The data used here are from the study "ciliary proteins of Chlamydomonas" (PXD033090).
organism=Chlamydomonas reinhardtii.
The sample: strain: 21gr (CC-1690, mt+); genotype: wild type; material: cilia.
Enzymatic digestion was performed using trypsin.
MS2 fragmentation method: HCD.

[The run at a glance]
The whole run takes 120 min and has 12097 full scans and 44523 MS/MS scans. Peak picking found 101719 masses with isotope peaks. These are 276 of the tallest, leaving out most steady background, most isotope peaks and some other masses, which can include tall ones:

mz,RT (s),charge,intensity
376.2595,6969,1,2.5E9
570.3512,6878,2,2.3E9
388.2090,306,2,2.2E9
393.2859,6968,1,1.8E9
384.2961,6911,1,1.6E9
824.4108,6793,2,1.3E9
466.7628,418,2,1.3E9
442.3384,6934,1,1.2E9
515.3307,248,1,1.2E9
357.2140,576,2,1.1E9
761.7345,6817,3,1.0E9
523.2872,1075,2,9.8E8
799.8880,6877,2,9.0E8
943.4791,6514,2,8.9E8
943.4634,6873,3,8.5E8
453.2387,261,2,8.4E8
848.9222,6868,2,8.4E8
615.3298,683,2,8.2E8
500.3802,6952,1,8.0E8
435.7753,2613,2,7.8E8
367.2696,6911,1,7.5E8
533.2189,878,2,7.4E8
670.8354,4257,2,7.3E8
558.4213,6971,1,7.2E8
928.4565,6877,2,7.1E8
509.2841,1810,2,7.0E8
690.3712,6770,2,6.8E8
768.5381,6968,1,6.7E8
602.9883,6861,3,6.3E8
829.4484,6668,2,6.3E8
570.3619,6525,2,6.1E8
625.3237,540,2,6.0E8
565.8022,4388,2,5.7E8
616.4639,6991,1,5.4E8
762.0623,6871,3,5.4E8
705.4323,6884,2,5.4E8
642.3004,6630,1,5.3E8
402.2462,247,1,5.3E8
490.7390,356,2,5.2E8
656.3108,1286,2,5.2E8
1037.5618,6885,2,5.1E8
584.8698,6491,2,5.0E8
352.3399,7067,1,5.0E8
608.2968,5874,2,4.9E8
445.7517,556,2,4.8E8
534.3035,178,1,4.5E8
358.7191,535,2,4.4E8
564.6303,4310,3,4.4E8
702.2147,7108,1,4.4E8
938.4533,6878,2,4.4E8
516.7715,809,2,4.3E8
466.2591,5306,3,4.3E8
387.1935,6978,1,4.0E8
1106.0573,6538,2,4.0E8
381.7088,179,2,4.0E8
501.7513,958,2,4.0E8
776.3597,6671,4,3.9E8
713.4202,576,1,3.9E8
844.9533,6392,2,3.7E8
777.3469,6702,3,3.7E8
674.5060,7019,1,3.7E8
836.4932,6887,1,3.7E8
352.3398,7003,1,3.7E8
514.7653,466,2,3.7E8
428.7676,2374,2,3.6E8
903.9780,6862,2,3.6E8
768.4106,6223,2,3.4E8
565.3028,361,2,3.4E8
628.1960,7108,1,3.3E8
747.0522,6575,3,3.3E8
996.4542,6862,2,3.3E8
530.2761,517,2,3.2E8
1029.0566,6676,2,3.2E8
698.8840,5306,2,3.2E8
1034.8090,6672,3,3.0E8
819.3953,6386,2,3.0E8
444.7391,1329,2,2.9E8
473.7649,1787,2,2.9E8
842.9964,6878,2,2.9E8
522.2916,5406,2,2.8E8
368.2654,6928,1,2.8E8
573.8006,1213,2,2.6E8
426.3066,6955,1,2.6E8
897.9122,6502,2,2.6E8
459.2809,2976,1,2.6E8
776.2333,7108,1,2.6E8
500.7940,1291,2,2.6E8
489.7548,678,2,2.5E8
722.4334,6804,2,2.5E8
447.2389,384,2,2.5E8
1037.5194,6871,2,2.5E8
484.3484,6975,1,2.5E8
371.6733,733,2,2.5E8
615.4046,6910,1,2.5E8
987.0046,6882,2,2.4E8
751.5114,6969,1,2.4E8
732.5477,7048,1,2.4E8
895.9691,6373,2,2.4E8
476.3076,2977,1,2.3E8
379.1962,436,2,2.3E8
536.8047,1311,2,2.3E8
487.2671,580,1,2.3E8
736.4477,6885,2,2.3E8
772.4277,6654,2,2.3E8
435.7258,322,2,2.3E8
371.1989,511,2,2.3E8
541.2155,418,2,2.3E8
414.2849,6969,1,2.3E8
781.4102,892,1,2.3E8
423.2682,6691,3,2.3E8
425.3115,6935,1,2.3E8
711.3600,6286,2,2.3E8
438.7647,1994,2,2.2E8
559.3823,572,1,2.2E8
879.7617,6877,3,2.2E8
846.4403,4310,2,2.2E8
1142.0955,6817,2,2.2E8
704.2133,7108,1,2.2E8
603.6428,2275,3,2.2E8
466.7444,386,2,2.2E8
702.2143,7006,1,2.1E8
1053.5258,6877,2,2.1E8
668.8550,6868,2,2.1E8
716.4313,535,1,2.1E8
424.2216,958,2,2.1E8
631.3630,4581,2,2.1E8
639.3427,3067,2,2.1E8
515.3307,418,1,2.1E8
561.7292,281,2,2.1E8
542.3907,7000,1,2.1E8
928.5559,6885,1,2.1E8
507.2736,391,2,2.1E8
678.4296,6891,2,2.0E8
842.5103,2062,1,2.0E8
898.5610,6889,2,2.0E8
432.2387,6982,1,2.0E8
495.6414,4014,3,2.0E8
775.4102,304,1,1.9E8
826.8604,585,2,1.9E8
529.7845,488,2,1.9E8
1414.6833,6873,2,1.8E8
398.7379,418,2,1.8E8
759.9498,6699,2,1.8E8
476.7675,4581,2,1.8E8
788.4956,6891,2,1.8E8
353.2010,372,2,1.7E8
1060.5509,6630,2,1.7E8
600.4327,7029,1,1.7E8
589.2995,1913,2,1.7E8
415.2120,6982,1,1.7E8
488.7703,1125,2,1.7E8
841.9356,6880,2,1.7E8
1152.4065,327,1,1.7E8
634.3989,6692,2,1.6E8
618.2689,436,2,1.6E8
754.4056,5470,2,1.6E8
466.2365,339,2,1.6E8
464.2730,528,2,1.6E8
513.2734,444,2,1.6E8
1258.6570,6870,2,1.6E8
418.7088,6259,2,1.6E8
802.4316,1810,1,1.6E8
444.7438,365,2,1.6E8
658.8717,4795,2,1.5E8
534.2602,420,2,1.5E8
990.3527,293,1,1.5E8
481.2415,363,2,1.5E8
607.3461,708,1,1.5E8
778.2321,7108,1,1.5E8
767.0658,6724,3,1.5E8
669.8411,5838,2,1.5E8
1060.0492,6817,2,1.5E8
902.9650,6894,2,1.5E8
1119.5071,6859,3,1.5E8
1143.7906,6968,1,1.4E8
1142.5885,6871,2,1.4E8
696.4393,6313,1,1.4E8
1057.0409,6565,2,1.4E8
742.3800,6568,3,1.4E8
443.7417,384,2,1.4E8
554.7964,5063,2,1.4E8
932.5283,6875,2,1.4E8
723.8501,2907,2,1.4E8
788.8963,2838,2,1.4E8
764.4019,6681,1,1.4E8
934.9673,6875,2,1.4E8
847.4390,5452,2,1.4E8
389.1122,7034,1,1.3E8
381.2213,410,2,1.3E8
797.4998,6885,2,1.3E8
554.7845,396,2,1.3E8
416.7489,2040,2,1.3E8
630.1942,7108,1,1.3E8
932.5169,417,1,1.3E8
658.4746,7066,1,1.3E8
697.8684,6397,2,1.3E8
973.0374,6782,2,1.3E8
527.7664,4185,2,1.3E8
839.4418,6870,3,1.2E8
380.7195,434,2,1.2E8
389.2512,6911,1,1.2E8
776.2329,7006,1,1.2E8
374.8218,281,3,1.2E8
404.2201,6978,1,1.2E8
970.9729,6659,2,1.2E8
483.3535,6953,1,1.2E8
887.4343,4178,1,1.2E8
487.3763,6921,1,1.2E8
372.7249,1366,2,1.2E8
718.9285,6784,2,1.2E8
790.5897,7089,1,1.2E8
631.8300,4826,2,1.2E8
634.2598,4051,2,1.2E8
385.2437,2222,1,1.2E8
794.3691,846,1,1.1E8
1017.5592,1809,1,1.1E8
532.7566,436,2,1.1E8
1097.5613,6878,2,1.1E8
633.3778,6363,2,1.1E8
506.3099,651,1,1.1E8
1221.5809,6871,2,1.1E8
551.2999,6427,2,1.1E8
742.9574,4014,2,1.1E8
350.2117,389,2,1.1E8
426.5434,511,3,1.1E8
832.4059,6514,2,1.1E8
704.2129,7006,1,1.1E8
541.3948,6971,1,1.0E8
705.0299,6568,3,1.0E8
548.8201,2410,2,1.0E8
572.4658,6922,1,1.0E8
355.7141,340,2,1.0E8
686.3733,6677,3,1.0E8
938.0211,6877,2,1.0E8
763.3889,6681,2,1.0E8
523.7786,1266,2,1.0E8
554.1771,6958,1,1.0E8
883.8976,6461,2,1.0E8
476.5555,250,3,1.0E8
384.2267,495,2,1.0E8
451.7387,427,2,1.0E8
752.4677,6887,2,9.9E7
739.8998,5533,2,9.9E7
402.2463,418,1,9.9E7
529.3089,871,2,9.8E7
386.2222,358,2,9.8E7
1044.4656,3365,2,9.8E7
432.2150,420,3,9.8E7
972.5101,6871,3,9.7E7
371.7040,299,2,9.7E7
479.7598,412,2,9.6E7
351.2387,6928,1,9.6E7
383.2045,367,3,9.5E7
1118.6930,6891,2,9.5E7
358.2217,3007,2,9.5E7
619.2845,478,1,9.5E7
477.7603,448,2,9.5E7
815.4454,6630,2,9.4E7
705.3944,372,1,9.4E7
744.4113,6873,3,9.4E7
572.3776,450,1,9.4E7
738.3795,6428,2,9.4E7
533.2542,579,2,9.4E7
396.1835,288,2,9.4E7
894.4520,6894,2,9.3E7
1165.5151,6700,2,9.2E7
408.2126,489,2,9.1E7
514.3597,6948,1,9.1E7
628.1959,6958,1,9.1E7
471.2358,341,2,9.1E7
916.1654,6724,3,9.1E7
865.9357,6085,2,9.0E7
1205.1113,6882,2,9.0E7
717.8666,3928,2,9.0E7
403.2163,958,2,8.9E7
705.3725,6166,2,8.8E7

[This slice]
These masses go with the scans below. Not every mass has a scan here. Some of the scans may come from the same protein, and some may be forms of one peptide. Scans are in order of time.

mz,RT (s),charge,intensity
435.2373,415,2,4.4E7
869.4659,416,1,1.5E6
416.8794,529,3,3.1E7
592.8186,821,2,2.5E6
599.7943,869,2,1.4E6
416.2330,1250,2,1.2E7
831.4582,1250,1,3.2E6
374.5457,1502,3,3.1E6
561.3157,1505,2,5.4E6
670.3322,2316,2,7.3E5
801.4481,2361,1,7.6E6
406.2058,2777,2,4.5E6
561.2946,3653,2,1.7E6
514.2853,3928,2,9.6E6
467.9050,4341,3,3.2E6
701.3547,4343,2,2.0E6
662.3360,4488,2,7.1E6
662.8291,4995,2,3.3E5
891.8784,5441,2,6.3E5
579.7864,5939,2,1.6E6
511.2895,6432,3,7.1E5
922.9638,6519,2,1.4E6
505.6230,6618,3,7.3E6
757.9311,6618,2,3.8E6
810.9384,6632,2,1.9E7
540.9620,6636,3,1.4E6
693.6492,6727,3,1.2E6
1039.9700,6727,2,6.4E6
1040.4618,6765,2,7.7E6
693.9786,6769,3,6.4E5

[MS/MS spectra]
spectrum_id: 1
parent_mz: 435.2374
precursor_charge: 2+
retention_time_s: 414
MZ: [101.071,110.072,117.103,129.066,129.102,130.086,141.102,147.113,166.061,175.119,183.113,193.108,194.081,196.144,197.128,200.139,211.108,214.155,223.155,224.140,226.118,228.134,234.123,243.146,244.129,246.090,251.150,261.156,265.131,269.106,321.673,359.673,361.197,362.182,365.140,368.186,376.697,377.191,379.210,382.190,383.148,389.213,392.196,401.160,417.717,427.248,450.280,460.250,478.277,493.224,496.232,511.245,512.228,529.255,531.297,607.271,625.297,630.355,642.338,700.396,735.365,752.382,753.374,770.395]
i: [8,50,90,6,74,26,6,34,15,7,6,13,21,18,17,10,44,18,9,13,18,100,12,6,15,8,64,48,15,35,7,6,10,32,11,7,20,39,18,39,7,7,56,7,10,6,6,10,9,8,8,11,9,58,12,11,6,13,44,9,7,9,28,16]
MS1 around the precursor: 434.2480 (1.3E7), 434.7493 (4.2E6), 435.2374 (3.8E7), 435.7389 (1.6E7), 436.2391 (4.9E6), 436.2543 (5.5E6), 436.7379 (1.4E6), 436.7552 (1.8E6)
Assignment: VQIHMNK
Assignment confidence: 99%
Source protein: Dynein alpha chain, flagellar outer arm (ODA11, Q39610)
Fragment annotation: y(1) = 147.113, y(2) = 261.156, y(3) = 392.196, y(4) = 529.255, y(4)²⁺ = 265.131, y(5) = 642.338, y(5)²⁺ = 321.673, y(6) = 770.395, b(2) = 228.134, b(4) = 478.277, b(6)²⁺ = 362.182, y(1)-H2O = 129.102, y(1)-NH3 = 130.086, y(2)-H2O = 243.146, y(2)-NH3 = 244.129, y(4)-H2O = 511.245, y(4)-NH3 = 512.228, y(6)-NH3 = 753.374, y(6)-NH3²⁺ = 377.191, b(2)-NH3 = 211.108, a(2) = 200.139, a(4) = 450.280, internal IH-CO = 223.155, internal MN = 246.090, internal IH = 251.150, internal HM = 269.106, internal QIH = 379.210, internal IHM = 382.190, internal HMN = 383.148, internal IHMN = 496.232, imm(Q) = 101.071, imm(H) = 110.072

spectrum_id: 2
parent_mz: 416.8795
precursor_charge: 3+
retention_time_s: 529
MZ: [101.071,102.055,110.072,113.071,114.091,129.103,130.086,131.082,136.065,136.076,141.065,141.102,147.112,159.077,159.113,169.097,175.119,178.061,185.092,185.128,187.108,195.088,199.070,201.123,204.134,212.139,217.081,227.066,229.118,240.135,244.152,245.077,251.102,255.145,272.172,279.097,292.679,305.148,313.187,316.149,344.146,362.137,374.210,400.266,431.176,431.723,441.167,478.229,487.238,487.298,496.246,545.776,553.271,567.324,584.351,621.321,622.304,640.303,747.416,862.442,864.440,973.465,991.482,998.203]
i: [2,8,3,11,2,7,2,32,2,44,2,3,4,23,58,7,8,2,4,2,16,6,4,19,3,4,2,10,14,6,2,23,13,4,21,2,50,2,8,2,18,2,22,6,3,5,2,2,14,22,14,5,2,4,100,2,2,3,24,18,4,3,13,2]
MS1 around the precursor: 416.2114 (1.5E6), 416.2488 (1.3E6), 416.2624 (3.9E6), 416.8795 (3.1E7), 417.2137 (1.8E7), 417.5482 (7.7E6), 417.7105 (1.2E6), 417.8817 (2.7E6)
Assignment: ASVEDYPSKPR
Assignment confidence: 99%
Source protein: Dynein alpha chain, flagellar outer arm (ODA11, Q39610)
Fragment annotation: y(1) = 175.119, y(2) = 272.172, y(3) = 400.266, y(4) = 487.298, y(4)²⁺ = 244.152, y(5) = 584.351, y(5)²⁺ = 292.679, y(6) = 747.416, y(6)²⁺ = 374.210, y(7) = 862.442, y(7)²⁺ = 431.723, y(8) = 991.482, y(8)²⁺ = 496.246, y(9)²⁺ = 545.776, b(2) = 159.077, y(2)-NH3 = 255.145, y(5)-NH3 = 567.324, y(8)-H2O = 973.465, y(8)-H2O²⁺ = 487.238, b(2)-H2O = 141.065, b(3)-H2O = 240.135, a(2) = 131.082, internal SV-CO = 159.113, internal SV-H2O = 169.097, internal PS = 185.092, internal SV = 187.108, internal VE-CO = 201.123, internal ED-CO = 217.081, internal ED-H2O = 227.066, internal VE = 229.118, internal ED = 245.077, internal DY-CO = 251.102, internal DY = 279.097, internal PSK = 313.187, internal SVE = 316.149, internal VED = 344.146, internal SVED = 431.176, imm(E) = 102.055, imm(Y) = 136.076

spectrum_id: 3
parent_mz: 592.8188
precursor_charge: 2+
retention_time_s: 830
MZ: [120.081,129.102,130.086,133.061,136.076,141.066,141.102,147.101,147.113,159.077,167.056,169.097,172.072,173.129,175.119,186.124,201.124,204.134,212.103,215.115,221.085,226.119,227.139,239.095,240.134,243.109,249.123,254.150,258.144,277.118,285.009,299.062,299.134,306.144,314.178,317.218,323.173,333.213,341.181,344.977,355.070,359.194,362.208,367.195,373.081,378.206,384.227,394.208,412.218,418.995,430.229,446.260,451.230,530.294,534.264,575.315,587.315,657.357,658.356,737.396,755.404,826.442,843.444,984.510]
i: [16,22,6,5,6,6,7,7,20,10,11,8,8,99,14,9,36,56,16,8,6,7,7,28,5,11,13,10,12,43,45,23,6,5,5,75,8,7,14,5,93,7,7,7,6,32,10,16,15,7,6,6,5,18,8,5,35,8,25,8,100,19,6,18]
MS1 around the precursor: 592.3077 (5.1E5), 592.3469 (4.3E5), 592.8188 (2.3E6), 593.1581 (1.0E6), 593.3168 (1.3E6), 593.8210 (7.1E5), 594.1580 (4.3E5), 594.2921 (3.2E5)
Assignment: SLGTAPAGPAGTGK
Assignment confidence: 99%
Source protein: Dynein alpha chain, flagellar outer arm (ODA11, Q39610)
Fragment annotation: y(1) = 147.113, y(2) = 204.134, y(6) = 530.294, y(7) = 587.315, y(8) = 658.356, y(9) = 755.404, y(9)²⁺ = 378.206, y(10) = 826.442, y(12) = 984.510, b(2) = 201.124, b(3) = 258.144, b(4) = 359.194, b(5) = 430.229, y(1)-H2O = 129.102, y(1)-NH3 = 130.086, y(2)-H2O = 186.124, y(9)-H2O = 737.396, b(3)-H2O = 240.134, b(4)-H2O = 341.181, b(5)-H2O = 412.218, a(2) = 173.129, internal GT-H2O = 141.066, internal AP-CO = 141.102, internal GT = 159.077, internal AP = 169.097, internal PAG = 226.119, internal PAGP = 323.173, internal PAGPA = 394.208, internal PAGPAG = 451.230

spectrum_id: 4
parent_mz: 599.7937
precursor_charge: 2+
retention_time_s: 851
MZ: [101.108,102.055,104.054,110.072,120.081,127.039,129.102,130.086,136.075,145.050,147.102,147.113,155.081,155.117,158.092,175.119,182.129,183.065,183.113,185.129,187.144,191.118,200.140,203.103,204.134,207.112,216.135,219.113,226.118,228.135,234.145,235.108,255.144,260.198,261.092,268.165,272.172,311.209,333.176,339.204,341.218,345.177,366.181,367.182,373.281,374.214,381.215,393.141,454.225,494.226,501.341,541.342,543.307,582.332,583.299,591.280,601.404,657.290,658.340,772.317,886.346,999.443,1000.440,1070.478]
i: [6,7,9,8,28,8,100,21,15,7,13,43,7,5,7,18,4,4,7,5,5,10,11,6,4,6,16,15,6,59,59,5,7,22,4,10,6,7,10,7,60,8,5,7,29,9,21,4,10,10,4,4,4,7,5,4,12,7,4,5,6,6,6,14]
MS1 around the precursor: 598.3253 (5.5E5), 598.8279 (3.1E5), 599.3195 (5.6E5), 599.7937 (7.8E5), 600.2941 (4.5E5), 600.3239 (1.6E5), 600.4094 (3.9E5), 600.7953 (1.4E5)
Assignment: KALNDYMESK
Assignment confidence: 99%
Source protein: Dynein alpha chain, flagellar outer arm (ODA11, Q39610)
Fragment annotation: y(1) = 147.113, y(2) = 234.145, y(4) = 494.226, y(5) = 657.290, y(6) = 772.317, y(8) = 999.443, y(9) = 1070.478, b(2) = 200.140, y(1)-H2O = 129.102, y(1)-NH3 = 130.086, y(2)-H2O = 216.135, y(3)-H2O = 345.177, b(2)-H2O = 182.129, b(2)-NH3 = 183.113, a(1) = 101.108, precursor-NH3²⁺ = 591.280, internal NDY = 393.141, imm(E) = 102.055, imm(M) = 104.054, imm(Y) = 136.075, y(8) iso1 = 1000.440

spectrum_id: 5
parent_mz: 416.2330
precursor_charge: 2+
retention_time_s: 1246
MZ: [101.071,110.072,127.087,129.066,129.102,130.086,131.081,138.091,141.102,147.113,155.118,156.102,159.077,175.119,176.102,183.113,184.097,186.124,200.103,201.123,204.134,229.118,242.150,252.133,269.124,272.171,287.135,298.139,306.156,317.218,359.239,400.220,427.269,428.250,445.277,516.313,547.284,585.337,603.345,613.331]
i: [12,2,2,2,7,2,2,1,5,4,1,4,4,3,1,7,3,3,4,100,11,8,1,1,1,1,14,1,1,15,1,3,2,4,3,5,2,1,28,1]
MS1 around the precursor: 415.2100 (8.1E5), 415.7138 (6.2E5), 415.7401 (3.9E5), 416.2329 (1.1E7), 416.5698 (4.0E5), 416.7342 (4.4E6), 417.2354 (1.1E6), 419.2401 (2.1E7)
Assignment: DLSAQLGK
Assignment confidence: 99%
Source protein: Dynein alpha chain, flagellar outer arm (ODA11, Q39610)
Fragment annotation: y(1) = 147.113, y(2) = 204.134, y(3) = 317.218, y(4) = 445.277, y(5) = 516.313, y(6) = 603.345, b(2) = 229.118, y(1)-H2O = 129.102, y(1)-NH3 = 130.086, y(2)-H2O = 186.124, y(4)-H2O = 427.269, y(4)-NH3 = 428.250, y(6)-H2O = 585.337, b(3)-H2O = 298.139, a(2) = 201.123, internal SA-CO = 131.081, internal SA = 159.077, internal AQ = 200.103, internal QL = 242.150, internal SAQ-H2O = 269.124, internal SAQ = 287.135, internal LSAQ = 400.220, imm(Q) = 101.071

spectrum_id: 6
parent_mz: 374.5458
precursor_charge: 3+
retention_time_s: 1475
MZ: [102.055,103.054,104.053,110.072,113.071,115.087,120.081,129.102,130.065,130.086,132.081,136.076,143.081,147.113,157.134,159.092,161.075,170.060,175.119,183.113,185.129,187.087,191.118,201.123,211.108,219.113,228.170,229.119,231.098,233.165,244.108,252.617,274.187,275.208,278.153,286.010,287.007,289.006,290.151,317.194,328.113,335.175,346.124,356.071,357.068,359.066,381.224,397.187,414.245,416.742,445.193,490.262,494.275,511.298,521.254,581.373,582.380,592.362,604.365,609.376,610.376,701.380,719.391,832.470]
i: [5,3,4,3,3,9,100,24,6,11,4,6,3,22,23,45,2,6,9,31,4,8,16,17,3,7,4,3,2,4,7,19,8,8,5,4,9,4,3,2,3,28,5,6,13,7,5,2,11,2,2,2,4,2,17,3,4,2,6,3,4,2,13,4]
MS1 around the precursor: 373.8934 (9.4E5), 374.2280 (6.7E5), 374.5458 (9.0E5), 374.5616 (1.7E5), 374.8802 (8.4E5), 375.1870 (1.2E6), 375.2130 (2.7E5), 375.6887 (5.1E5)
Assignment: FAAIDTEVKK
Assignment confidence: 99%
Source protein: Dynein alpha chain, flagellar outer arm (ODA11, Q39610)
Fragment annotation: y(1) = 147.113, y(2) = 275.208, y(5) = 604.365, y(6) = 719.391, y(7) = 832.470, y(7)²⁺ = 416.742, b(2) = 219.113, b(3) = 290.151, y(1)-H2O = 129.102, y(1)-NH3 = 130.086, y(6)-H2O = 701.380, a(2) = 191.118, internal DTE-H2O = 328.113, internal DTE = 346.124, internal DTEV = 445.193, imm(E) = 102.055, imm(F) = 120.081

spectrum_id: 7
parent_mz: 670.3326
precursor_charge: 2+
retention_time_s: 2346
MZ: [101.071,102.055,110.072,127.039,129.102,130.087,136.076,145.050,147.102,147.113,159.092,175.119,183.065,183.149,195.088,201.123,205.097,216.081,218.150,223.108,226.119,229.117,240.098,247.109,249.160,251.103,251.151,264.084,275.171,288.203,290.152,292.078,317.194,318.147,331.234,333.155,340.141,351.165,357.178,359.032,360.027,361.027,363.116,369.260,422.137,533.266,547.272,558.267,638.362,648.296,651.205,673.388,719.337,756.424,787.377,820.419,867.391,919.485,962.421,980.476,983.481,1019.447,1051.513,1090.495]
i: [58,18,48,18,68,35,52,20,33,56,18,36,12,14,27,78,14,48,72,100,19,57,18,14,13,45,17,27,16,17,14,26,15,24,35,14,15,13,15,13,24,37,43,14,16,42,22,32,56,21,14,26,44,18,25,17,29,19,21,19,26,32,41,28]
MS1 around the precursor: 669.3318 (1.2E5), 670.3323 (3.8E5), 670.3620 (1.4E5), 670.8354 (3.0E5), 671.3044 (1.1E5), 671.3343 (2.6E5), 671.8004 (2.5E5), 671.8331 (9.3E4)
Assignment: VEQYM(ox)NDIIAK
Assignment confidence: 99%
Source protein: Dynein alpha chain, flagellar outer arm (ODA11, Q39610)
Fragment annotation: y(1) = 147.113, y(2) = 218.150, y(3) = 331.234, y(6) = 673.388, y(7) = 820.419, y(8) = 983.481, b(2) = 229.117, b(3) = 357.178, y(1)-H2O = 129.102, y(1)-NH3 = 130.087, y(7)-CH4SO = 756.424, y(8)-CH4SO = 919.485, y(9)-H2O²⁺ = 547.272, a(2) = 201.123, imm(Q) = 101.071, imm(E) = 102.055, imm(Y) = 136.076

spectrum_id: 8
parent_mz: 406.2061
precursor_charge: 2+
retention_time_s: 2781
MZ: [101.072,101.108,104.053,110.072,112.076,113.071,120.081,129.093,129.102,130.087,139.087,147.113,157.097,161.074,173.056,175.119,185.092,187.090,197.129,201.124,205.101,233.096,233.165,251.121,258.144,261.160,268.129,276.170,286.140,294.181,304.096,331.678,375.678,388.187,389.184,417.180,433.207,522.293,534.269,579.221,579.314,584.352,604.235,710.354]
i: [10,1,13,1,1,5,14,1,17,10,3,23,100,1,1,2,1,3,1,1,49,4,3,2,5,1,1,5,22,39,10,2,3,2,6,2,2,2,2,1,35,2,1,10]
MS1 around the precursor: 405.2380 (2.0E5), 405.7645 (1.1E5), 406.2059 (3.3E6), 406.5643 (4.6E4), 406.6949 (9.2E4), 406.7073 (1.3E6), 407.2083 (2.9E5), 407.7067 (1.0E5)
Assignment: TMGDIFK
Assignment confidence: 99%
Source protein: Dynein alpha chain, flagellar outer arm (ODA11, Q39610)
Fragment annotation: y(1) = 147.113, y(2) = 294.181, y(4) = 522.293, y(5) = 579.314, y(6) = 710.354, b(2) = 233.096, y(1)-H2O = 129.102, y(1)-NH3 = 130.087, y(2)-H2O = 276.170, a(2) = 205.101, internal GD = 173.056, internal IF-CO = 233.165, internal IF = 261.160, internal GDI = 286.140, internal MGD = 304.096, internal MGDI = 417.180, internal GDIF = 433.207, imm(K) = 101.108, imm(M) = 104.053, imm(F) = 120.081

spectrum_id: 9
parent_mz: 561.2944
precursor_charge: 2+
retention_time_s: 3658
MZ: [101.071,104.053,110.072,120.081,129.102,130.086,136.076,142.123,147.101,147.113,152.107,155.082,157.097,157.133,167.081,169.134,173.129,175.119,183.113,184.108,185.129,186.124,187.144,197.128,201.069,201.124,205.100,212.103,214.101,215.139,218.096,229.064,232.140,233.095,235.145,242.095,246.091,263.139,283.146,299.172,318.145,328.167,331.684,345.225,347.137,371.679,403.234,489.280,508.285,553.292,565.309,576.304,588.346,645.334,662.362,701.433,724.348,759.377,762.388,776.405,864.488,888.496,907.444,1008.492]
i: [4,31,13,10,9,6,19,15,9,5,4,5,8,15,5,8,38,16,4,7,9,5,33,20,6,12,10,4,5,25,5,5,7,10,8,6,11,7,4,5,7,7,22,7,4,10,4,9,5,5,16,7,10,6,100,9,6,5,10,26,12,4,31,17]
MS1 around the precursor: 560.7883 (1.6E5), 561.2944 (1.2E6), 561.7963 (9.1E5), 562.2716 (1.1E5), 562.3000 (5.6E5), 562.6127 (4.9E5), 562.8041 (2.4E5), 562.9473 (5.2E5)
Assignment: ITMNPGYIGR
Assignment confidence: 99%
Source protein: Dynein alpha chain, flagellar outer arm (ODA11, Q39610)
Fragment annotation: y(1) = 175.119, y(2) = 232.140, y(3) = 345.225, y(4) = 508.285, y(5) = 565.309, y(6) = 662.362, y(6)²⁺ = 331.684, y(7) = 776.405, y(8) = 907.444, y(9) = 1008.492, b(2) = 215.139, y(6)-NH3 = 645.334, y(7)-NH3 = 759.377, b(2)-H2O = 197.128, b(3)-H2O = 328.167, a(2) = 187.144, internal PG = 155.082, internal NP-CO = 184.108, internal TM-CO = 205.100, internal NP = 212.103, internal MN-CO = 218.096, internal TM = 233.095, internal MN = 246.091, internal PGY = 318.145, internal TMN = 347.137, imm(M) = 104.053, imm(Y) = 136.076

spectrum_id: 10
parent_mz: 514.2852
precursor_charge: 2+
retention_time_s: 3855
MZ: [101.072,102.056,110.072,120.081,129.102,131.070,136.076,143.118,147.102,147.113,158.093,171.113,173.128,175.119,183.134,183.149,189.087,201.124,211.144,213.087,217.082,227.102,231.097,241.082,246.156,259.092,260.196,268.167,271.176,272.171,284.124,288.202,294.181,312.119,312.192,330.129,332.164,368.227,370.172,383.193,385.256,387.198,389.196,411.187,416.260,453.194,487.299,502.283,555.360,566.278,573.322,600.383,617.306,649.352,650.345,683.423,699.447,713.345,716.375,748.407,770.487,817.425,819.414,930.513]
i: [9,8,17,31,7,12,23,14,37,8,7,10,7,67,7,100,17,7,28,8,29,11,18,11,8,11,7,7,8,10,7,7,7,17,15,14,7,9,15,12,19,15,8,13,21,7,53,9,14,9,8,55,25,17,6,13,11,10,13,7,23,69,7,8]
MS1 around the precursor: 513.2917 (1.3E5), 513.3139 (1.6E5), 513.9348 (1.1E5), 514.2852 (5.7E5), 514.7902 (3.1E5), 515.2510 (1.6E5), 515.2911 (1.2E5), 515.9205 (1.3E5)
Assignment: PITVMVPDR
Assignment confidence: 99%
Source protein: Dynein alpha chain, flagellar outer arm (ODA11, Q39610)
Fragment annotation: y(1) = 175.119, y(3) = 387.198, y(5) = 617.306, y(6) = 716.375, y(7) = 817.425, y(8) = 930.513, b(2) = 211.144, b(3) = 312.192, y(1)-NH3 = 158.093, y(3)-NH3 = 370.172, b(3)-H2O = 294.181, a(2) = 183.149, internal TVM = 332.164

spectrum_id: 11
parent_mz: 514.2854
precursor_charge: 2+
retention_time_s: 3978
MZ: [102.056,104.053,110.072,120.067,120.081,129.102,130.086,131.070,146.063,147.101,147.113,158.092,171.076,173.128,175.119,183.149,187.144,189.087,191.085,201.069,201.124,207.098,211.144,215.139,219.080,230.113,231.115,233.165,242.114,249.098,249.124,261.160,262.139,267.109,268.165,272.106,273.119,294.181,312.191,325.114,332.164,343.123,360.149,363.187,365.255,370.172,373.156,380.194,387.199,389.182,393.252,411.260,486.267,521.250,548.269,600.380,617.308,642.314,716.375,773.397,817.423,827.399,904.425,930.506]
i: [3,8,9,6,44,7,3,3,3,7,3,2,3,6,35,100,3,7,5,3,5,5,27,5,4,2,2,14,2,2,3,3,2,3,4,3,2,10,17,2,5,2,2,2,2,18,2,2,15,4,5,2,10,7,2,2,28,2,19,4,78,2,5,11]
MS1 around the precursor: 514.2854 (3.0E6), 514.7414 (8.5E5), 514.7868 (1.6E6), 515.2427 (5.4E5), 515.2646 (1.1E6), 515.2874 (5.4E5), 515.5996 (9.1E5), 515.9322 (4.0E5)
The same precursor as scan 10, but 2 min later. Recurring here: that scan's b(2), b(3), y(1), y(3), y(5), y(6), y(7) and y(8).
Assignment: PITVMVPDR
Assignment confidence: 99%
Source protein: Dynein alpha chain, flagellar outer arm (ODA11, Q39610)
Fragment annotation: y(1) = 175.119, y(3) = 387.199, y(4) = 486.267, y(5) = 617.308, y(6) = 716.375, y(7) = 817.423, y(8) = 930.506, b(2) = 211.144, b(3) = 312.191, b(4) = 411.260, y(1)-NH3 = 158.092, y(2)-NH3 = 273.119, y(3)-NH3 = 370.172, b(3)-H2O = 294.181, b(4)-H2O = 393.252, a(2) = 183.149, internal TV-CO = 173.128, internal IT-CO = 187.144, internal TV = 201.124, internal IT = 215.139, internal VM = 231.115, internal TVM = 332.164, imm(M) = 104.053

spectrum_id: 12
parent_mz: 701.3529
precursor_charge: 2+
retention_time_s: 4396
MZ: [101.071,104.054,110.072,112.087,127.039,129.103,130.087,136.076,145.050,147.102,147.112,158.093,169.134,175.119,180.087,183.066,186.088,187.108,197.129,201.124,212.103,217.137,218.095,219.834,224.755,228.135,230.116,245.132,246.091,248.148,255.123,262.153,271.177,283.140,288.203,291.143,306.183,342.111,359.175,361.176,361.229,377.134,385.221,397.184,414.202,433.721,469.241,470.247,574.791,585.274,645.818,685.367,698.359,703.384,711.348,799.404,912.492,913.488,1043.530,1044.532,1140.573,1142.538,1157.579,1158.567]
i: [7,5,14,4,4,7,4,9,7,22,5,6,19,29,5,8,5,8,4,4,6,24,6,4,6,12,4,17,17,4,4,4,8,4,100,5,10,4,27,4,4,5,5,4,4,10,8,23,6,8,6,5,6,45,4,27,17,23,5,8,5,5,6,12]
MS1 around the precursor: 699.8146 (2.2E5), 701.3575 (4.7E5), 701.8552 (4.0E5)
Assignment: IMNMITIDAHSR
Assignment confidence: 99%
Source protein: Dynein alpha chain, flagellar outer arm (ODA11, Q39610)
Fragment annotation: y(1) = 175.119, y(2) = 262.153, y(4) = 470.247, y(5) = 585.274, y(6) = 698.359, y(7) = 799.404, y(8) = 912.492, y(9) = 1043.530, y(10) = 1157.579, b(2) = 245.132, b(3) = 359.175, y(1)-NH3 = 158.093, a(2) = 217.137, internal MNM = 377.134, imm(M) = 104.054, imm(H) = 110.072, imm(R-NH3) = 112.087

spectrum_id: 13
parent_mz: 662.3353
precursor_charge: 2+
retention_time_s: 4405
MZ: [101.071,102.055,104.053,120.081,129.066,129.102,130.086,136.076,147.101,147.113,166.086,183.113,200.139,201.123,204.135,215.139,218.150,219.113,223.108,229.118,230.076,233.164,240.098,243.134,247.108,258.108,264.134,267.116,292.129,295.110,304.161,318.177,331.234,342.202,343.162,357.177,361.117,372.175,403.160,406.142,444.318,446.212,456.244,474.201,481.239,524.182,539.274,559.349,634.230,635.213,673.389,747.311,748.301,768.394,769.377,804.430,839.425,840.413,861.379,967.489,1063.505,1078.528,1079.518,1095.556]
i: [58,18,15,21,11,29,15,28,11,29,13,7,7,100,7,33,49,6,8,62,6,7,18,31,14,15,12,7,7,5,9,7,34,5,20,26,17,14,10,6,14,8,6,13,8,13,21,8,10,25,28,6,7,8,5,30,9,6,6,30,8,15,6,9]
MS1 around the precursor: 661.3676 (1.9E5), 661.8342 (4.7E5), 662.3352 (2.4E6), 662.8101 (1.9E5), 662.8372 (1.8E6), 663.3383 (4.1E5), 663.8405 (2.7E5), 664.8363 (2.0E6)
Relative to scan 7, this peptide measures about 15.99 Da lighter. Recurring here: scan 7's b(2), b(3), y(1), y(2), y(3) and y(6). Moved by the same mass: scan 7's y(7) to 804.430, y(8) to 967.489.
Assignment: VEQYMNDIIAK
Assignment confidence: 99%
Source protein: Dynein alpha chain, flagellar outer arm (ODA11, Q39610)
Fragment annotation: y(1) = 147.113, y(2) = 218.150, y(3) = 331.234, y(4) = 444.318, y(5) = 559.349, y(6) = 673.389, y(7) = 804.430, y(8) = 967.489, y(9) = 1095.556, b(2) = 229.118, b(3) = 357.177, y(1)-H2O = 129.102, y(1)-NH3 = 130.086, y(2)-H2O = 200.139, y(9)-NH3 = 1078.528, y(9)-H2O²⁺ = 539.274, b(6)-H2O = 747.311, b(6)-NH3 = 748.301, a(2) = 201.123, internal ND = 230.076, internal EQ-H2O = 240.098, internal EQ = 258.108, internal QY-CO = 264.134, internal YM-CO = 267.116, internal QY = 292.129, internal YM = 295.110, internal DII = 342.202, internal NDI = 343.162, internal MND = 361.117, internal NDII = 456.244, internal MNDI = 474.201, internal YMND = 524.182, imm(Q) = 101.071, imm(E) = 102.055, imm(M) = 104.053, imm(Y) = 136.076
Likely co-fragmented peptide: LEELASSLYNGK, 2+, precursor 662.34. Ions: y(2) = 204.135, b(2) = 243.134, y(3) = 318.177, b(3) = 372.175, y(4) = 481.239, y(8) = 839.425

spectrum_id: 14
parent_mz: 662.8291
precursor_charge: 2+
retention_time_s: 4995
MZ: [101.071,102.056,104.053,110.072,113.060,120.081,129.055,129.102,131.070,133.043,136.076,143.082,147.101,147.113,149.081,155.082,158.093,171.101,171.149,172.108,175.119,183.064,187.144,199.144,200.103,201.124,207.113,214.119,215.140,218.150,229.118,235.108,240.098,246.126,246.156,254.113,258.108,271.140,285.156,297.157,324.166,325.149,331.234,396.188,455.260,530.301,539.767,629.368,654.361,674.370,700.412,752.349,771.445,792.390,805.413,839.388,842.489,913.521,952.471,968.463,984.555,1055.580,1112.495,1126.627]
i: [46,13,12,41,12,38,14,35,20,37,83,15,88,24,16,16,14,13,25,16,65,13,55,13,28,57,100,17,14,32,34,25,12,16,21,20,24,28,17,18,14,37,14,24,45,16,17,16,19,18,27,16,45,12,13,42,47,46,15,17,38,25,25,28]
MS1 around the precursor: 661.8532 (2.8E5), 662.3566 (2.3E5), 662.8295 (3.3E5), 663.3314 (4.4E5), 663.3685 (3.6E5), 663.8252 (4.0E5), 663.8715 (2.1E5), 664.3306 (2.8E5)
Compared with scan 13, the neutral mass is about 0.99 Da heavier. The peaks in common include that scan's b(2), y(1), y(2) and y(3). Shifted by that mass: that scan's y(6) to 674.370, y(7) to 805.413.
Assignment: VEQYMN(deam)DIIAK
Assignment confidence: 90%
Source protein: Dynein alpha chain, flagellar outer arm (ODA11, Q39610)
Fragment annotation: y(1) = 147.113, y(2) = 218.150, y(3) = 331.234, y(6) = 674.370, y(7) = 805.413, b(2) = 229.118, y(1)-H2O = 129.102, y(9)-H2O²⁺ = 539.767, a(2) = 201.124, imm(Q) = 101.071, imm(E) = 102.056, imm(M) = 104.053, imm(Y) = 136.076

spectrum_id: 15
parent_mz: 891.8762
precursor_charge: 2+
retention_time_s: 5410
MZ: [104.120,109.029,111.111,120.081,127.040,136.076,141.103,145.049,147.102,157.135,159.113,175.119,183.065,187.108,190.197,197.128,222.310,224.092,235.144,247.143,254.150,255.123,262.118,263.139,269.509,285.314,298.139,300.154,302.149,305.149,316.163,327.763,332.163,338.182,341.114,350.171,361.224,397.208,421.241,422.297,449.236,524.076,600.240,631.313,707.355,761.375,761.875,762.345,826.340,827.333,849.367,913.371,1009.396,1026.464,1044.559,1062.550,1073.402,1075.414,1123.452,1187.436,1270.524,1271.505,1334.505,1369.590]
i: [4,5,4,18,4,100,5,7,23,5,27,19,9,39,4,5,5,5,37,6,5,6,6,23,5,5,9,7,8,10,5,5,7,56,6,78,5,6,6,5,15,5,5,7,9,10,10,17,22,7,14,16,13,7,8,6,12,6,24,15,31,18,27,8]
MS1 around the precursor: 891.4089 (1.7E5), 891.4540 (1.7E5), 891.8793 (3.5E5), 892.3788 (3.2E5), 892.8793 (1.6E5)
Assignment: SVYVFNC(cam)SPEM(ox)DYR
Assignment confidence: 99%
Source protein: Dynein alpha chain, flagellar outer arm (ODA11, Q39610)
Fragment annotation: y(1) = 175.119, y(2) = 338.182, y(4) = 600.240, y(6) = 826.340, y(7) = 913.371, y(8) = 1073.402, y(9) = 1187.436, y(10) = 1334.505, b(2) = 187.108, b(3) = 350.171, b(4) = 449.236, y(6)-CH4SO = 762.345, y(7)-CH4SO = 849.367, y(8)-CH4SO = 1009.396, y(9)-CH4SO = 1123.452, y(11)-CH4SO = 1369.590, b(3)-H2O = 332.163, a(2) = 159.113, a(4) = 421.241, internal VY-CO = 235.144, internal VF = 247.143, internal FN = 262.118, internal VY = 263.139, imm(F) = 120.081, imm(Y) = 136.076

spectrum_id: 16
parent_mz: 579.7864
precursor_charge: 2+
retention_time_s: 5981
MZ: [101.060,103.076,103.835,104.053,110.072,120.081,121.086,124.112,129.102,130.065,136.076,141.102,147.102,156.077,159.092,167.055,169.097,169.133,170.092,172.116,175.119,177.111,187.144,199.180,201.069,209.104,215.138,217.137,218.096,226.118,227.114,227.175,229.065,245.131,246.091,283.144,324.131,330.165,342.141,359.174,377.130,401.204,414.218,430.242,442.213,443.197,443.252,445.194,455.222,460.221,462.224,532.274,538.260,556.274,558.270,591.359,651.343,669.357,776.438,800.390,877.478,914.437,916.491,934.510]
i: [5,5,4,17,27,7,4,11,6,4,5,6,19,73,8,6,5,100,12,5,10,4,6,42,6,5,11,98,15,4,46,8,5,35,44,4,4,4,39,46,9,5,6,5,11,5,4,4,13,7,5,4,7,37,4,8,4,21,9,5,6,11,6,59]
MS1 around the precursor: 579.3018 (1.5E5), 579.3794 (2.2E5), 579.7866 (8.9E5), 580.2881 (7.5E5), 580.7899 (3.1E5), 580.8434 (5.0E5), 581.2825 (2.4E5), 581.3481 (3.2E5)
Relative to scan 12, this peptide measures about 243.13 Da lighter. Recurring here: that scan's b(2) and b(3). Moved by the same mass: that scan's y(4) to 227.114 (y(2) here), y(5) to 342.141 (y(3) here), y(6) to 455.222 (y(4) here), y(7) to 556.274 (y(5) here), y(8) to 669.357 (y(6) here).
Assignment: IMNMITIDAH
Assignment confidence: 99%
Source protein: Dynein alpha chain, flagellar outer arm (ODA11, Q39610)
Fragment annotation: y(1) = 156.077, y(2) = 227.114, y(3) = 342.141, y(4) = 455.222, y(5) = 556.274, y(6) = 669.357, y(7) = 800.390, y(8) = 914.437, b(2) = 245.131, b(3) = 359.174, y(2)-H2O = 209.104, y(3)-H2O = 324.131, y(5)-H2O = 538.260, y(6)-H2O = 651.343, a(2) = 217.137, internal IT-CO = 187.144, internal IT = 215.138, internal MN-CO = 218.096, internal MN = 246.091, internal TID = 330.165, internal MNM = 377.130, internal TIDA = 401.204, internal ITID = 443.252, internal NMIT = 460.221, imm(M) = 104.053, imm(H) = 110.072

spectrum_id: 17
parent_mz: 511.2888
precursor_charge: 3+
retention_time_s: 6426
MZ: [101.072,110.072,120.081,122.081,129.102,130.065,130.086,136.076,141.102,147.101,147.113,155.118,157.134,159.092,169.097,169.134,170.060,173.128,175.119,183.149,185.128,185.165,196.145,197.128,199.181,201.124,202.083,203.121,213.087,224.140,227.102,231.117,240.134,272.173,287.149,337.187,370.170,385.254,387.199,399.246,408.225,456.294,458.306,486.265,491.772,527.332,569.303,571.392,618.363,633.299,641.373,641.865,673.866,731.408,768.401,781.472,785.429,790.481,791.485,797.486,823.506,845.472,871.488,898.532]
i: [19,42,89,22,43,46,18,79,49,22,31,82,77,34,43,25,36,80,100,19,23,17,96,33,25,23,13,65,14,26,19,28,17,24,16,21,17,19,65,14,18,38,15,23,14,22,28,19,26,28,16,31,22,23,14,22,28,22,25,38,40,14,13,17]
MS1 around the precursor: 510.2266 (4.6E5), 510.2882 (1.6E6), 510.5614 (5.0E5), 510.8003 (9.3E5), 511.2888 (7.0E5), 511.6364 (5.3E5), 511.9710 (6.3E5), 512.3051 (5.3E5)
Assignment: ALFRPITVM(ox)VPDR isolated at M+1
Assignment confidence: 75%
Source protein: Dynein alpha chain, flagellar outer arm (ODA11, Q39610), if the peptide is right
Fragment annotation: y(1) = 175.119, y(3) = 387.199, y(4) = 486.265, y(5) = 633.299, y(11)²⁺ = 673.866, b(2) = 185.128, y(3)-NH3 = 370.170, y(5)-CH4SO = 569.303, y(11)-CH4SO²⁺ = 641.865, b(7)-H2O = 781.472, a(2) = 157.134, imm(F) = 120.081

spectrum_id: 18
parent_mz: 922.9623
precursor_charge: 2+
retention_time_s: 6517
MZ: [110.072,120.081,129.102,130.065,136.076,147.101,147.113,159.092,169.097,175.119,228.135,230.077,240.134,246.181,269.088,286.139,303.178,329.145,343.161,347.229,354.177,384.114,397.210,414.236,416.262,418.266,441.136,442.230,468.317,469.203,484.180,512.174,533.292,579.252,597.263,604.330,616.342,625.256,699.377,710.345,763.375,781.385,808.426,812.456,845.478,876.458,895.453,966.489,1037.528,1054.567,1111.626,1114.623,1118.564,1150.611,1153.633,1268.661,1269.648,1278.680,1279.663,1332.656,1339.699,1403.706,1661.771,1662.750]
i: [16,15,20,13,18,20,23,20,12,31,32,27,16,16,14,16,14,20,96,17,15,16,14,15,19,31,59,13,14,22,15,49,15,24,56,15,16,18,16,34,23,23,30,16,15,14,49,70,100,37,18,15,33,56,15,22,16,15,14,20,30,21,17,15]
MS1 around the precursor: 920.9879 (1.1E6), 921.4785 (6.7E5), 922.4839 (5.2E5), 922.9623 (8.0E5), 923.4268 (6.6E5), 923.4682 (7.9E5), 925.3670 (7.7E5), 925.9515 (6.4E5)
Assignment: LNDVADVNQIM(ox)AEIQR
Assignment confidence: 99%
Source protein: Dynein alpha chain, flagellar outer arm (ODA11, Q39610)
Fragment annotation: y(1) = 175.119, y(2) = 303.178, y(3) = 416.262, y(5) = 616.342, y(6) = 763.375, y(7) = 876.458, y(9) = 1118.564, y(11) = 1332.656, y(12) = 1403.706, b(2) = 228.135, b(3) = 343.161, b(4) = 442.230, y(6)-CH4SO = 699.377, y(9)-CH4SO = 1054.567, y(10)-CH4SO = 1153.633, y(11)-CH4SO = 1268.661, y(12)-CH4SO = 1339.699, a(4) = 414.236, internal DVA = 286.139, internal NDV = 329.145

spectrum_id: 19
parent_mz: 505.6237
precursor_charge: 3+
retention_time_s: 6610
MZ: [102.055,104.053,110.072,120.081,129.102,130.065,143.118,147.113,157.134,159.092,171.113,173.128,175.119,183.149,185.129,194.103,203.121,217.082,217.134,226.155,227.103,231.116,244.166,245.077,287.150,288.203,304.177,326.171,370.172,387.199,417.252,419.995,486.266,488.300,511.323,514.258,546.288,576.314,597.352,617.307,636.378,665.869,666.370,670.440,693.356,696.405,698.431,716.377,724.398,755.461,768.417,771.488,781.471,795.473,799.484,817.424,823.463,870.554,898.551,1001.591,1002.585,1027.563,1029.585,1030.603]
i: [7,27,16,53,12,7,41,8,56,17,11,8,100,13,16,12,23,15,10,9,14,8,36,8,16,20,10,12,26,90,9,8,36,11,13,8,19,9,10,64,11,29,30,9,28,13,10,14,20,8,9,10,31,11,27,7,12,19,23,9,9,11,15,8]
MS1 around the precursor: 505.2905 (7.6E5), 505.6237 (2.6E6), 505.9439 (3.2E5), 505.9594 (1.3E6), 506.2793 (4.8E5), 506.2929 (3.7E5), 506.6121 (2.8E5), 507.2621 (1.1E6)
Compared with scan 11, the neutral mass is about 487.29 Da heavier. Shared peaks include scan 11's y(1), y(3), y(4), y(5), y(6) and y(7). Moved by the same mass: that scan's b(2) to 698.431 (b(6) here), b(3) to 799.484 (b(7) here), b(4) to 898.551 (b(8) here).
Assignment: ALFRPITVMVPDR
Assignment confidence: 99%
Source protein: Dynein alpha chain, flagellar outer arm (ODA11, Q39610)
Fragment annotation: y(1) = 175.119, y(3) = 387.199, y(3)²⁺ = 194.103, y(4) = 486.266, y(5) = 617.307, y(6) = 716.377, y(7) = 817.424, y(9) = 1027.563, y(11)²⁺ = 665.869, b(2) = 185.129, b(4) = 488.300, b(6) = 698.431, b(7) = 799.484, b(8) = 898.551, b(9) = 1029.585, y(3)-NH3 = 370.172, b(7)-H2O = 781.471, a(2) = 157.134, a(6) = 670.440, a(7) = 771.488, a(8) = 870.554, a(9) = 1001.591, internal VM-CO = 203.121, internal VM = 231.116, internal FR = 304.177, imm(M) = 104.053, imm(F) = 120.081, y(11)²⁺ iso1 = 666.370
Likely co-fragmented peptide: DELRPIVFEEIR, 3+, precursor 505.94. Ions: b(2) = 245.077, y(2) = 288.203, b(4) = 514.258, y(4) = 546.288, y(5) = 693.356, b(6) = 724.398, b(7) = 823.463

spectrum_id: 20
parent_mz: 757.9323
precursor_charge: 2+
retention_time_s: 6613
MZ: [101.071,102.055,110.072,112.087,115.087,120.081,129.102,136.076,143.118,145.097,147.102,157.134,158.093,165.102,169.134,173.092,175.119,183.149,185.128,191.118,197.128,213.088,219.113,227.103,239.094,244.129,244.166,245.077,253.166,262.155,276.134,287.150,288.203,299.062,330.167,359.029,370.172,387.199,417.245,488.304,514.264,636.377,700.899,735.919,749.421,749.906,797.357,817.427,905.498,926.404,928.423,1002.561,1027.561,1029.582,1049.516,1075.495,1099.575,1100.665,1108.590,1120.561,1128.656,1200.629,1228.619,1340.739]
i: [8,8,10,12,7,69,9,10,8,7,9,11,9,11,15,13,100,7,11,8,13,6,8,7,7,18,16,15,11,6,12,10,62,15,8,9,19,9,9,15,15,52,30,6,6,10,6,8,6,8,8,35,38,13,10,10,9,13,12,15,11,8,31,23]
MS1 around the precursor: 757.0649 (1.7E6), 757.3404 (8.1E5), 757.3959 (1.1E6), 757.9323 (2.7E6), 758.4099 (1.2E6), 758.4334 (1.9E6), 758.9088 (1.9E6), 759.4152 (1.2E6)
The same neutral mass as scan 19, in a different charge state and at about the same time. Shared peaks include scan 19's b(2), b(9), y(1), y(3), y(7) and y(9).
Assignment: ALFRPITVMVPDR
Assignment confidence: 99%
Source protein: Dynein alpha chain, flagellar outer arm (ODA11, Q39610)
Fragment annotation: y(1) = 175.119, y(3) = 387.199, y(7) = 817.427, y(9) = 1027.561, b(2) = 185.128, b(9) = 1029.582, b(10) = 1128.656, b(12) = 1340.739, y(1)-NH3 = 158.093, y(3)-NH3 = 370.172, a(2) = 157.134, a(10) = 1100.665, precursor-NH3²⁺ = 749.421, imm(R-NH3) = 112.087, imm(F) = 120.081
Likely co-fragmented peptide: DELRPIVFEEIR, 2+, precursor 758.41. Ions: b(2) = 245.077, y(2) = 288.203, y(3) = 417.245, b(4) = 514.264, y(8) = 1002.561, b(9) = 1099.575, b(10) = 1228.619

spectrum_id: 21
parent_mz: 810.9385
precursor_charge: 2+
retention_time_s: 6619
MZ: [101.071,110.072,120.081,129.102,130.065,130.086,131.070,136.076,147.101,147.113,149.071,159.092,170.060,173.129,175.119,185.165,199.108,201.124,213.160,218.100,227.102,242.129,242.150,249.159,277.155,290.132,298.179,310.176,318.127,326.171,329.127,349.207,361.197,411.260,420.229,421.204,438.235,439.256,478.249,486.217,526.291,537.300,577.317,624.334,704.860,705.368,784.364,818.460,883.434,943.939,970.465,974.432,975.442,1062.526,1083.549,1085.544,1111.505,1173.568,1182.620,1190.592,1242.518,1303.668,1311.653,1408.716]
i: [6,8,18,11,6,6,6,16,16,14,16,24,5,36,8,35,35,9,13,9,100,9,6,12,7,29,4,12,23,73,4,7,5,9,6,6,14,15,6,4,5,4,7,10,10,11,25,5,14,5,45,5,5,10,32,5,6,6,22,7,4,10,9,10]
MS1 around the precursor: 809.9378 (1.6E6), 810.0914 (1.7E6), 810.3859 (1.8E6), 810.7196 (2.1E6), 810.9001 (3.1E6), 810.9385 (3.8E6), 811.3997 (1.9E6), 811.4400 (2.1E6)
Assignment: LVPEVLSVC(cam)SVQYK
Assignment confidence: 99%
Source protein: Dynein alpha chain, flagellar outer arm (ODA11, Q39610)
Fragment annotation: y(1) = 147.113, y(2) = 310.176, y(3) = 438.235, y(4) = 537.300, y(5) = 624.334, y(6) = 784.364, y(7) = 883.434, y(8) = 970.465, y(9) = 1083.549, y(10) = 1182.620, y(11) = 1311.653, y(12) = 1408.716, y(12)²⁺ = 704.860, b(2) = 213.160, b(4) = 439.256, y(1)-H2O = 129.102, y(1)-NH3 = 130.086, y(3)-NH3 = 421.204, a(2) = 185.165, a(4) = 411.260, internal VPE = 326.171, internal PEVLS = 526.291, imm(Q) = 101.071, imm(Y) = 136.076

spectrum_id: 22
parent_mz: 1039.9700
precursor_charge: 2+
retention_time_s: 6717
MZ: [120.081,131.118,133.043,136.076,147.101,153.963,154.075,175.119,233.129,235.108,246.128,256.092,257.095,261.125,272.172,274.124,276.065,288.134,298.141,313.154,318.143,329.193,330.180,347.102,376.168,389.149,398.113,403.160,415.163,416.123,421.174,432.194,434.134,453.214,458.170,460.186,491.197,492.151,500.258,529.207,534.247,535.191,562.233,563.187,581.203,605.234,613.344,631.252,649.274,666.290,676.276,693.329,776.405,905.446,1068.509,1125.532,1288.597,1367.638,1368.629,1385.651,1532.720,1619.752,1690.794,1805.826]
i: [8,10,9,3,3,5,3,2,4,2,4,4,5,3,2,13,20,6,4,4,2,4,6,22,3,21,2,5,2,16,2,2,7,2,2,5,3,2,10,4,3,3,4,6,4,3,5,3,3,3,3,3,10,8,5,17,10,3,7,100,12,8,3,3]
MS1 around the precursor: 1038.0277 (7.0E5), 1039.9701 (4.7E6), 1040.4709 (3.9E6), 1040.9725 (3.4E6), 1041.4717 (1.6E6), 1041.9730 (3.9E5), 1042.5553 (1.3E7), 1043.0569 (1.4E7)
Assignment: IC(cam)DASFPYGYEYLGNGPR
Assignment confidence: 99%
Source protein: Dynein alpha chain, flagellar outer arm (ODA11, Q39610)
Fragment annotation: y(1) = 175.119, y(2) = 272.172, y(3) = 329.193, y(5) = 500.258, y(6) = 613.344, y(7) = 776.405, y(8) = 905.446, y(9) = 1068.509, y(10) = 1125.532, y(11) = 1288.597, y(12) = 1385.651, y(12)²⁺ = 693.329, y(13) = 1532.720, y(14) = 1619.752, y(15) = 1690.794, y(16) = 1805.826, b(2) = 274.124, b(3) = 389.149, b(4) = 460.186, y(12)-H2O = 1367.638, y(12)-NH3 = 1368.629, b(5)-H2O = 529.207, b(6)-H2O = 676.276, a(2) = 246.128, a(4) = 432.194, internal PY-CO = 233.129, internal SF = 235.108, internal PY = 261.125, internal C(cam)D = 276.065, internal PYG = 318.143, internal C(cam)DA = 347.102, internal DASF = 421.174, internal C(cam)DAS = 434.134, imm(F) = 120.081, imm(C(cam)) = 133.043, imm(Y) = 136.076

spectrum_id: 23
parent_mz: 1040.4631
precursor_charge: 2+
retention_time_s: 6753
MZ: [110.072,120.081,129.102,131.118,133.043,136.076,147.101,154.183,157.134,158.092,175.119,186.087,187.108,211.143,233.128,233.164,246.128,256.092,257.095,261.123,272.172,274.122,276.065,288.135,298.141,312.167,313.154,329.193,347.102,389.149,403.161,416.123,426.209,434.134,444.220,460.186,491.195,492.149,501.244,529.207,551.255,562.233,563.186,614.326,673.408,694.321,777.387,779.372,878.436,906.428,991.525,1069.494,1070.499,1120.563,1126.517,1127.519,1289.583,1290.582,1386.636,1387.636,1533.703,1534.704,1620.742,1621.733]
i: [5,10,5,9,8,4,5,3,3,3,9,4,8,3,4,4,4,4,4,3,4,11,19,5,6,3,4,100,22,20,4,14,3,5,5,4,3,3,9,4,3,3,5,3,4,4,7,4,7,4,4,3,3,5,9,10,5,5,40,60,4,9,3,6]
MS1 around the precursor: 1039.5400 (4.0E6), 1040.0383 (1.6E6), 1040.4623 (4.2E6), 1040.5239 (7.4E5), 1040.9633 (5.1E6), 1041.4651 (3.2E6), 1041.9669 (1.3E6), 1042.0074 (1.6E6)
Relative to scan 22, this peptide measures about 0.99 Da heavier. Recurring here: that scan's b(2), b(3), b(4), y(1), y(2) and y(3). Moved by the same mass: scan 22's y(5) to 501.244, y(6) to 614.326, y(7) to 777.387, y(8) to 906.428, y(9) to 1069.494.
Assignment: IC(cam)DASFPYGYEYLGN(deam)GPR
Assignment confidence: 99%
Source protein: Dynein alpha chain, flagellar outer arm (ODA11, Q39610)
Fragment annotation: y(1) = 175.119, y(2) = 272.172, y(3) = 329.193, y(4) = 444.220, y(5) = 501.244, y(6) = 614.326, y(7) = 777.387, y(8) = 906.428, y(9) = 1069.494, y(10) = 1126.517, y(11) = 1289.583, y(12) = 1386.636, y(13) = 1533.703, y(14) = 1620.742, b(2) = 274.122, b(3) = 389.149, b(4) = 460.186, y(1)-NH3 = 158.092, y(3)-NH3 = 312.167, y(4)-H2O = 426.209, b(5)-H2O = 529.207, a(2) = 246.128, internal PY-CO = 233.128, internal PY = 261.123, internal C(cam)D = 276.065, internal C(cam)DA = 347.102, internal C(cam)DAS = 434.134, imm(F) = 120.081, imm(C(cam)) = 133.043, imm(Y) = 136.076, y(9) iso1 = 1070.499, y(10) iso1 = 1127.519, y(11) iso1 = 1290.582, y(12) iso1 = 1387.636

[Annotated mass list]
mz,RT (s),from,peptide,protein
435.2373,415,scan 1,VQIHMNK,ODA11
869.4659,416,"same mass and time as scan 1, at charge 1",VQIHMNK,ODA11
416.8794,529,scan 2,ASVEDYPSKPR,ODA11
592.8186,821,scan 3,SLGTAPAGPAGTGK,ODA11
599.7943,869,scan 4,KALNDYMESK,ODA11
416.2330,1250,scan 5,DLSAQLGK,ODA11
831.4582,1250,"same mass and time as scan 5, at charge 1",DLSAQLGK,ODA11
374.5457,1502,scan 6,FAAIDTEVKK,ODA11
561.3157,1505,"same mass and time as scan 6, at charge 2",FAAIDTEVKK,ODA11
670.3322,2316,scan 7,VEQYM(ox)NDIIAK,ODA11
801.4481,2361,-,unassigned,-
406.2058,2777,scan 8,TMGDIFK,ODA11
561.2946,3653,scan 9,ITMNPGYIGR,ODA11
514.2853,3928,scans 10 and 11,PITVMVPDR,ODA11
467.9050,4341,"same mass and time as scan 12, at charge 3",IMNMITIDAHSR,ODA11
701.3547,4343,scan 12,IMNMITIDAHSR,ODA11
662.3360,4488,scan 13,VEQYMNDIIAK,ODA11
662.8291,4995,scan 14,VEQYMN(deam)DIIAK,ODA11
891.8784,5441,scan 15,SVYVFNC(cam)SPEM(ox)DYR,ODA11
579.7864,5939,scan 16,IMNMITIDAH,ODA11
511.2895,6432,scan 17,ALFRPITVM(ox)VPDR isolated at M+1 (uncertain),"ODA11, if the peptide is right"
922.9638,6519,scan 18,LNDVADVNQIM(ox)AEIQR,ODA11
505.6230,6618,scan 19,ALFRPITVMVPDR,ODA11
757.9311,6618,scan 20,ALFRPITVMVPDR,ODA11
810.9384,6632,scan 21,LVPEVLSVC(cam)SVQYK,ODA11
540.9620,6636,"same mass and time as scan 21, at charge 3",LVPEVLSVC(cam)SVQYK,ODA11
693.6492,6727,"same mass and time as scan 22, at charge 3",IC(cam)DASFPYGYEYLGNGPR,ODA11
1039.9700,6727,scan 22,IC(cam)DASFPYGYEYLGNGPR,ODA11
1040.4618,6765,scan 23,IC(cam)DASFPYGYEYLGN(deam)GPR,ODA11
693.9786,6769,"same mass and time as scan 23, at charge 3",IC(cam)DASFPYGYEYLGN(deam)GPR,ODA11

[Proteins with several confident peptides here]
- Scans 1, 2, 3, 4, 5, 6, 7, 8, 9, 10, 11, 12, 13, 14, 15, 16, 18, 19, 20, 21, 22 and 23: 17 peptides of Dynein alpha chain, flagellar outer arm (ODA11, Q39610). These scans cover residues 1351-1366, 1392-1401, 1437-1446, 1474-1480, 1526-1536, 1547-1557, 1626-1637, 1671-1688, 1709-1722, 1728-1756, 1773-1786, 1838-1847 and 1856-1868 of its 4499 residues. Scan 17 may belong here too.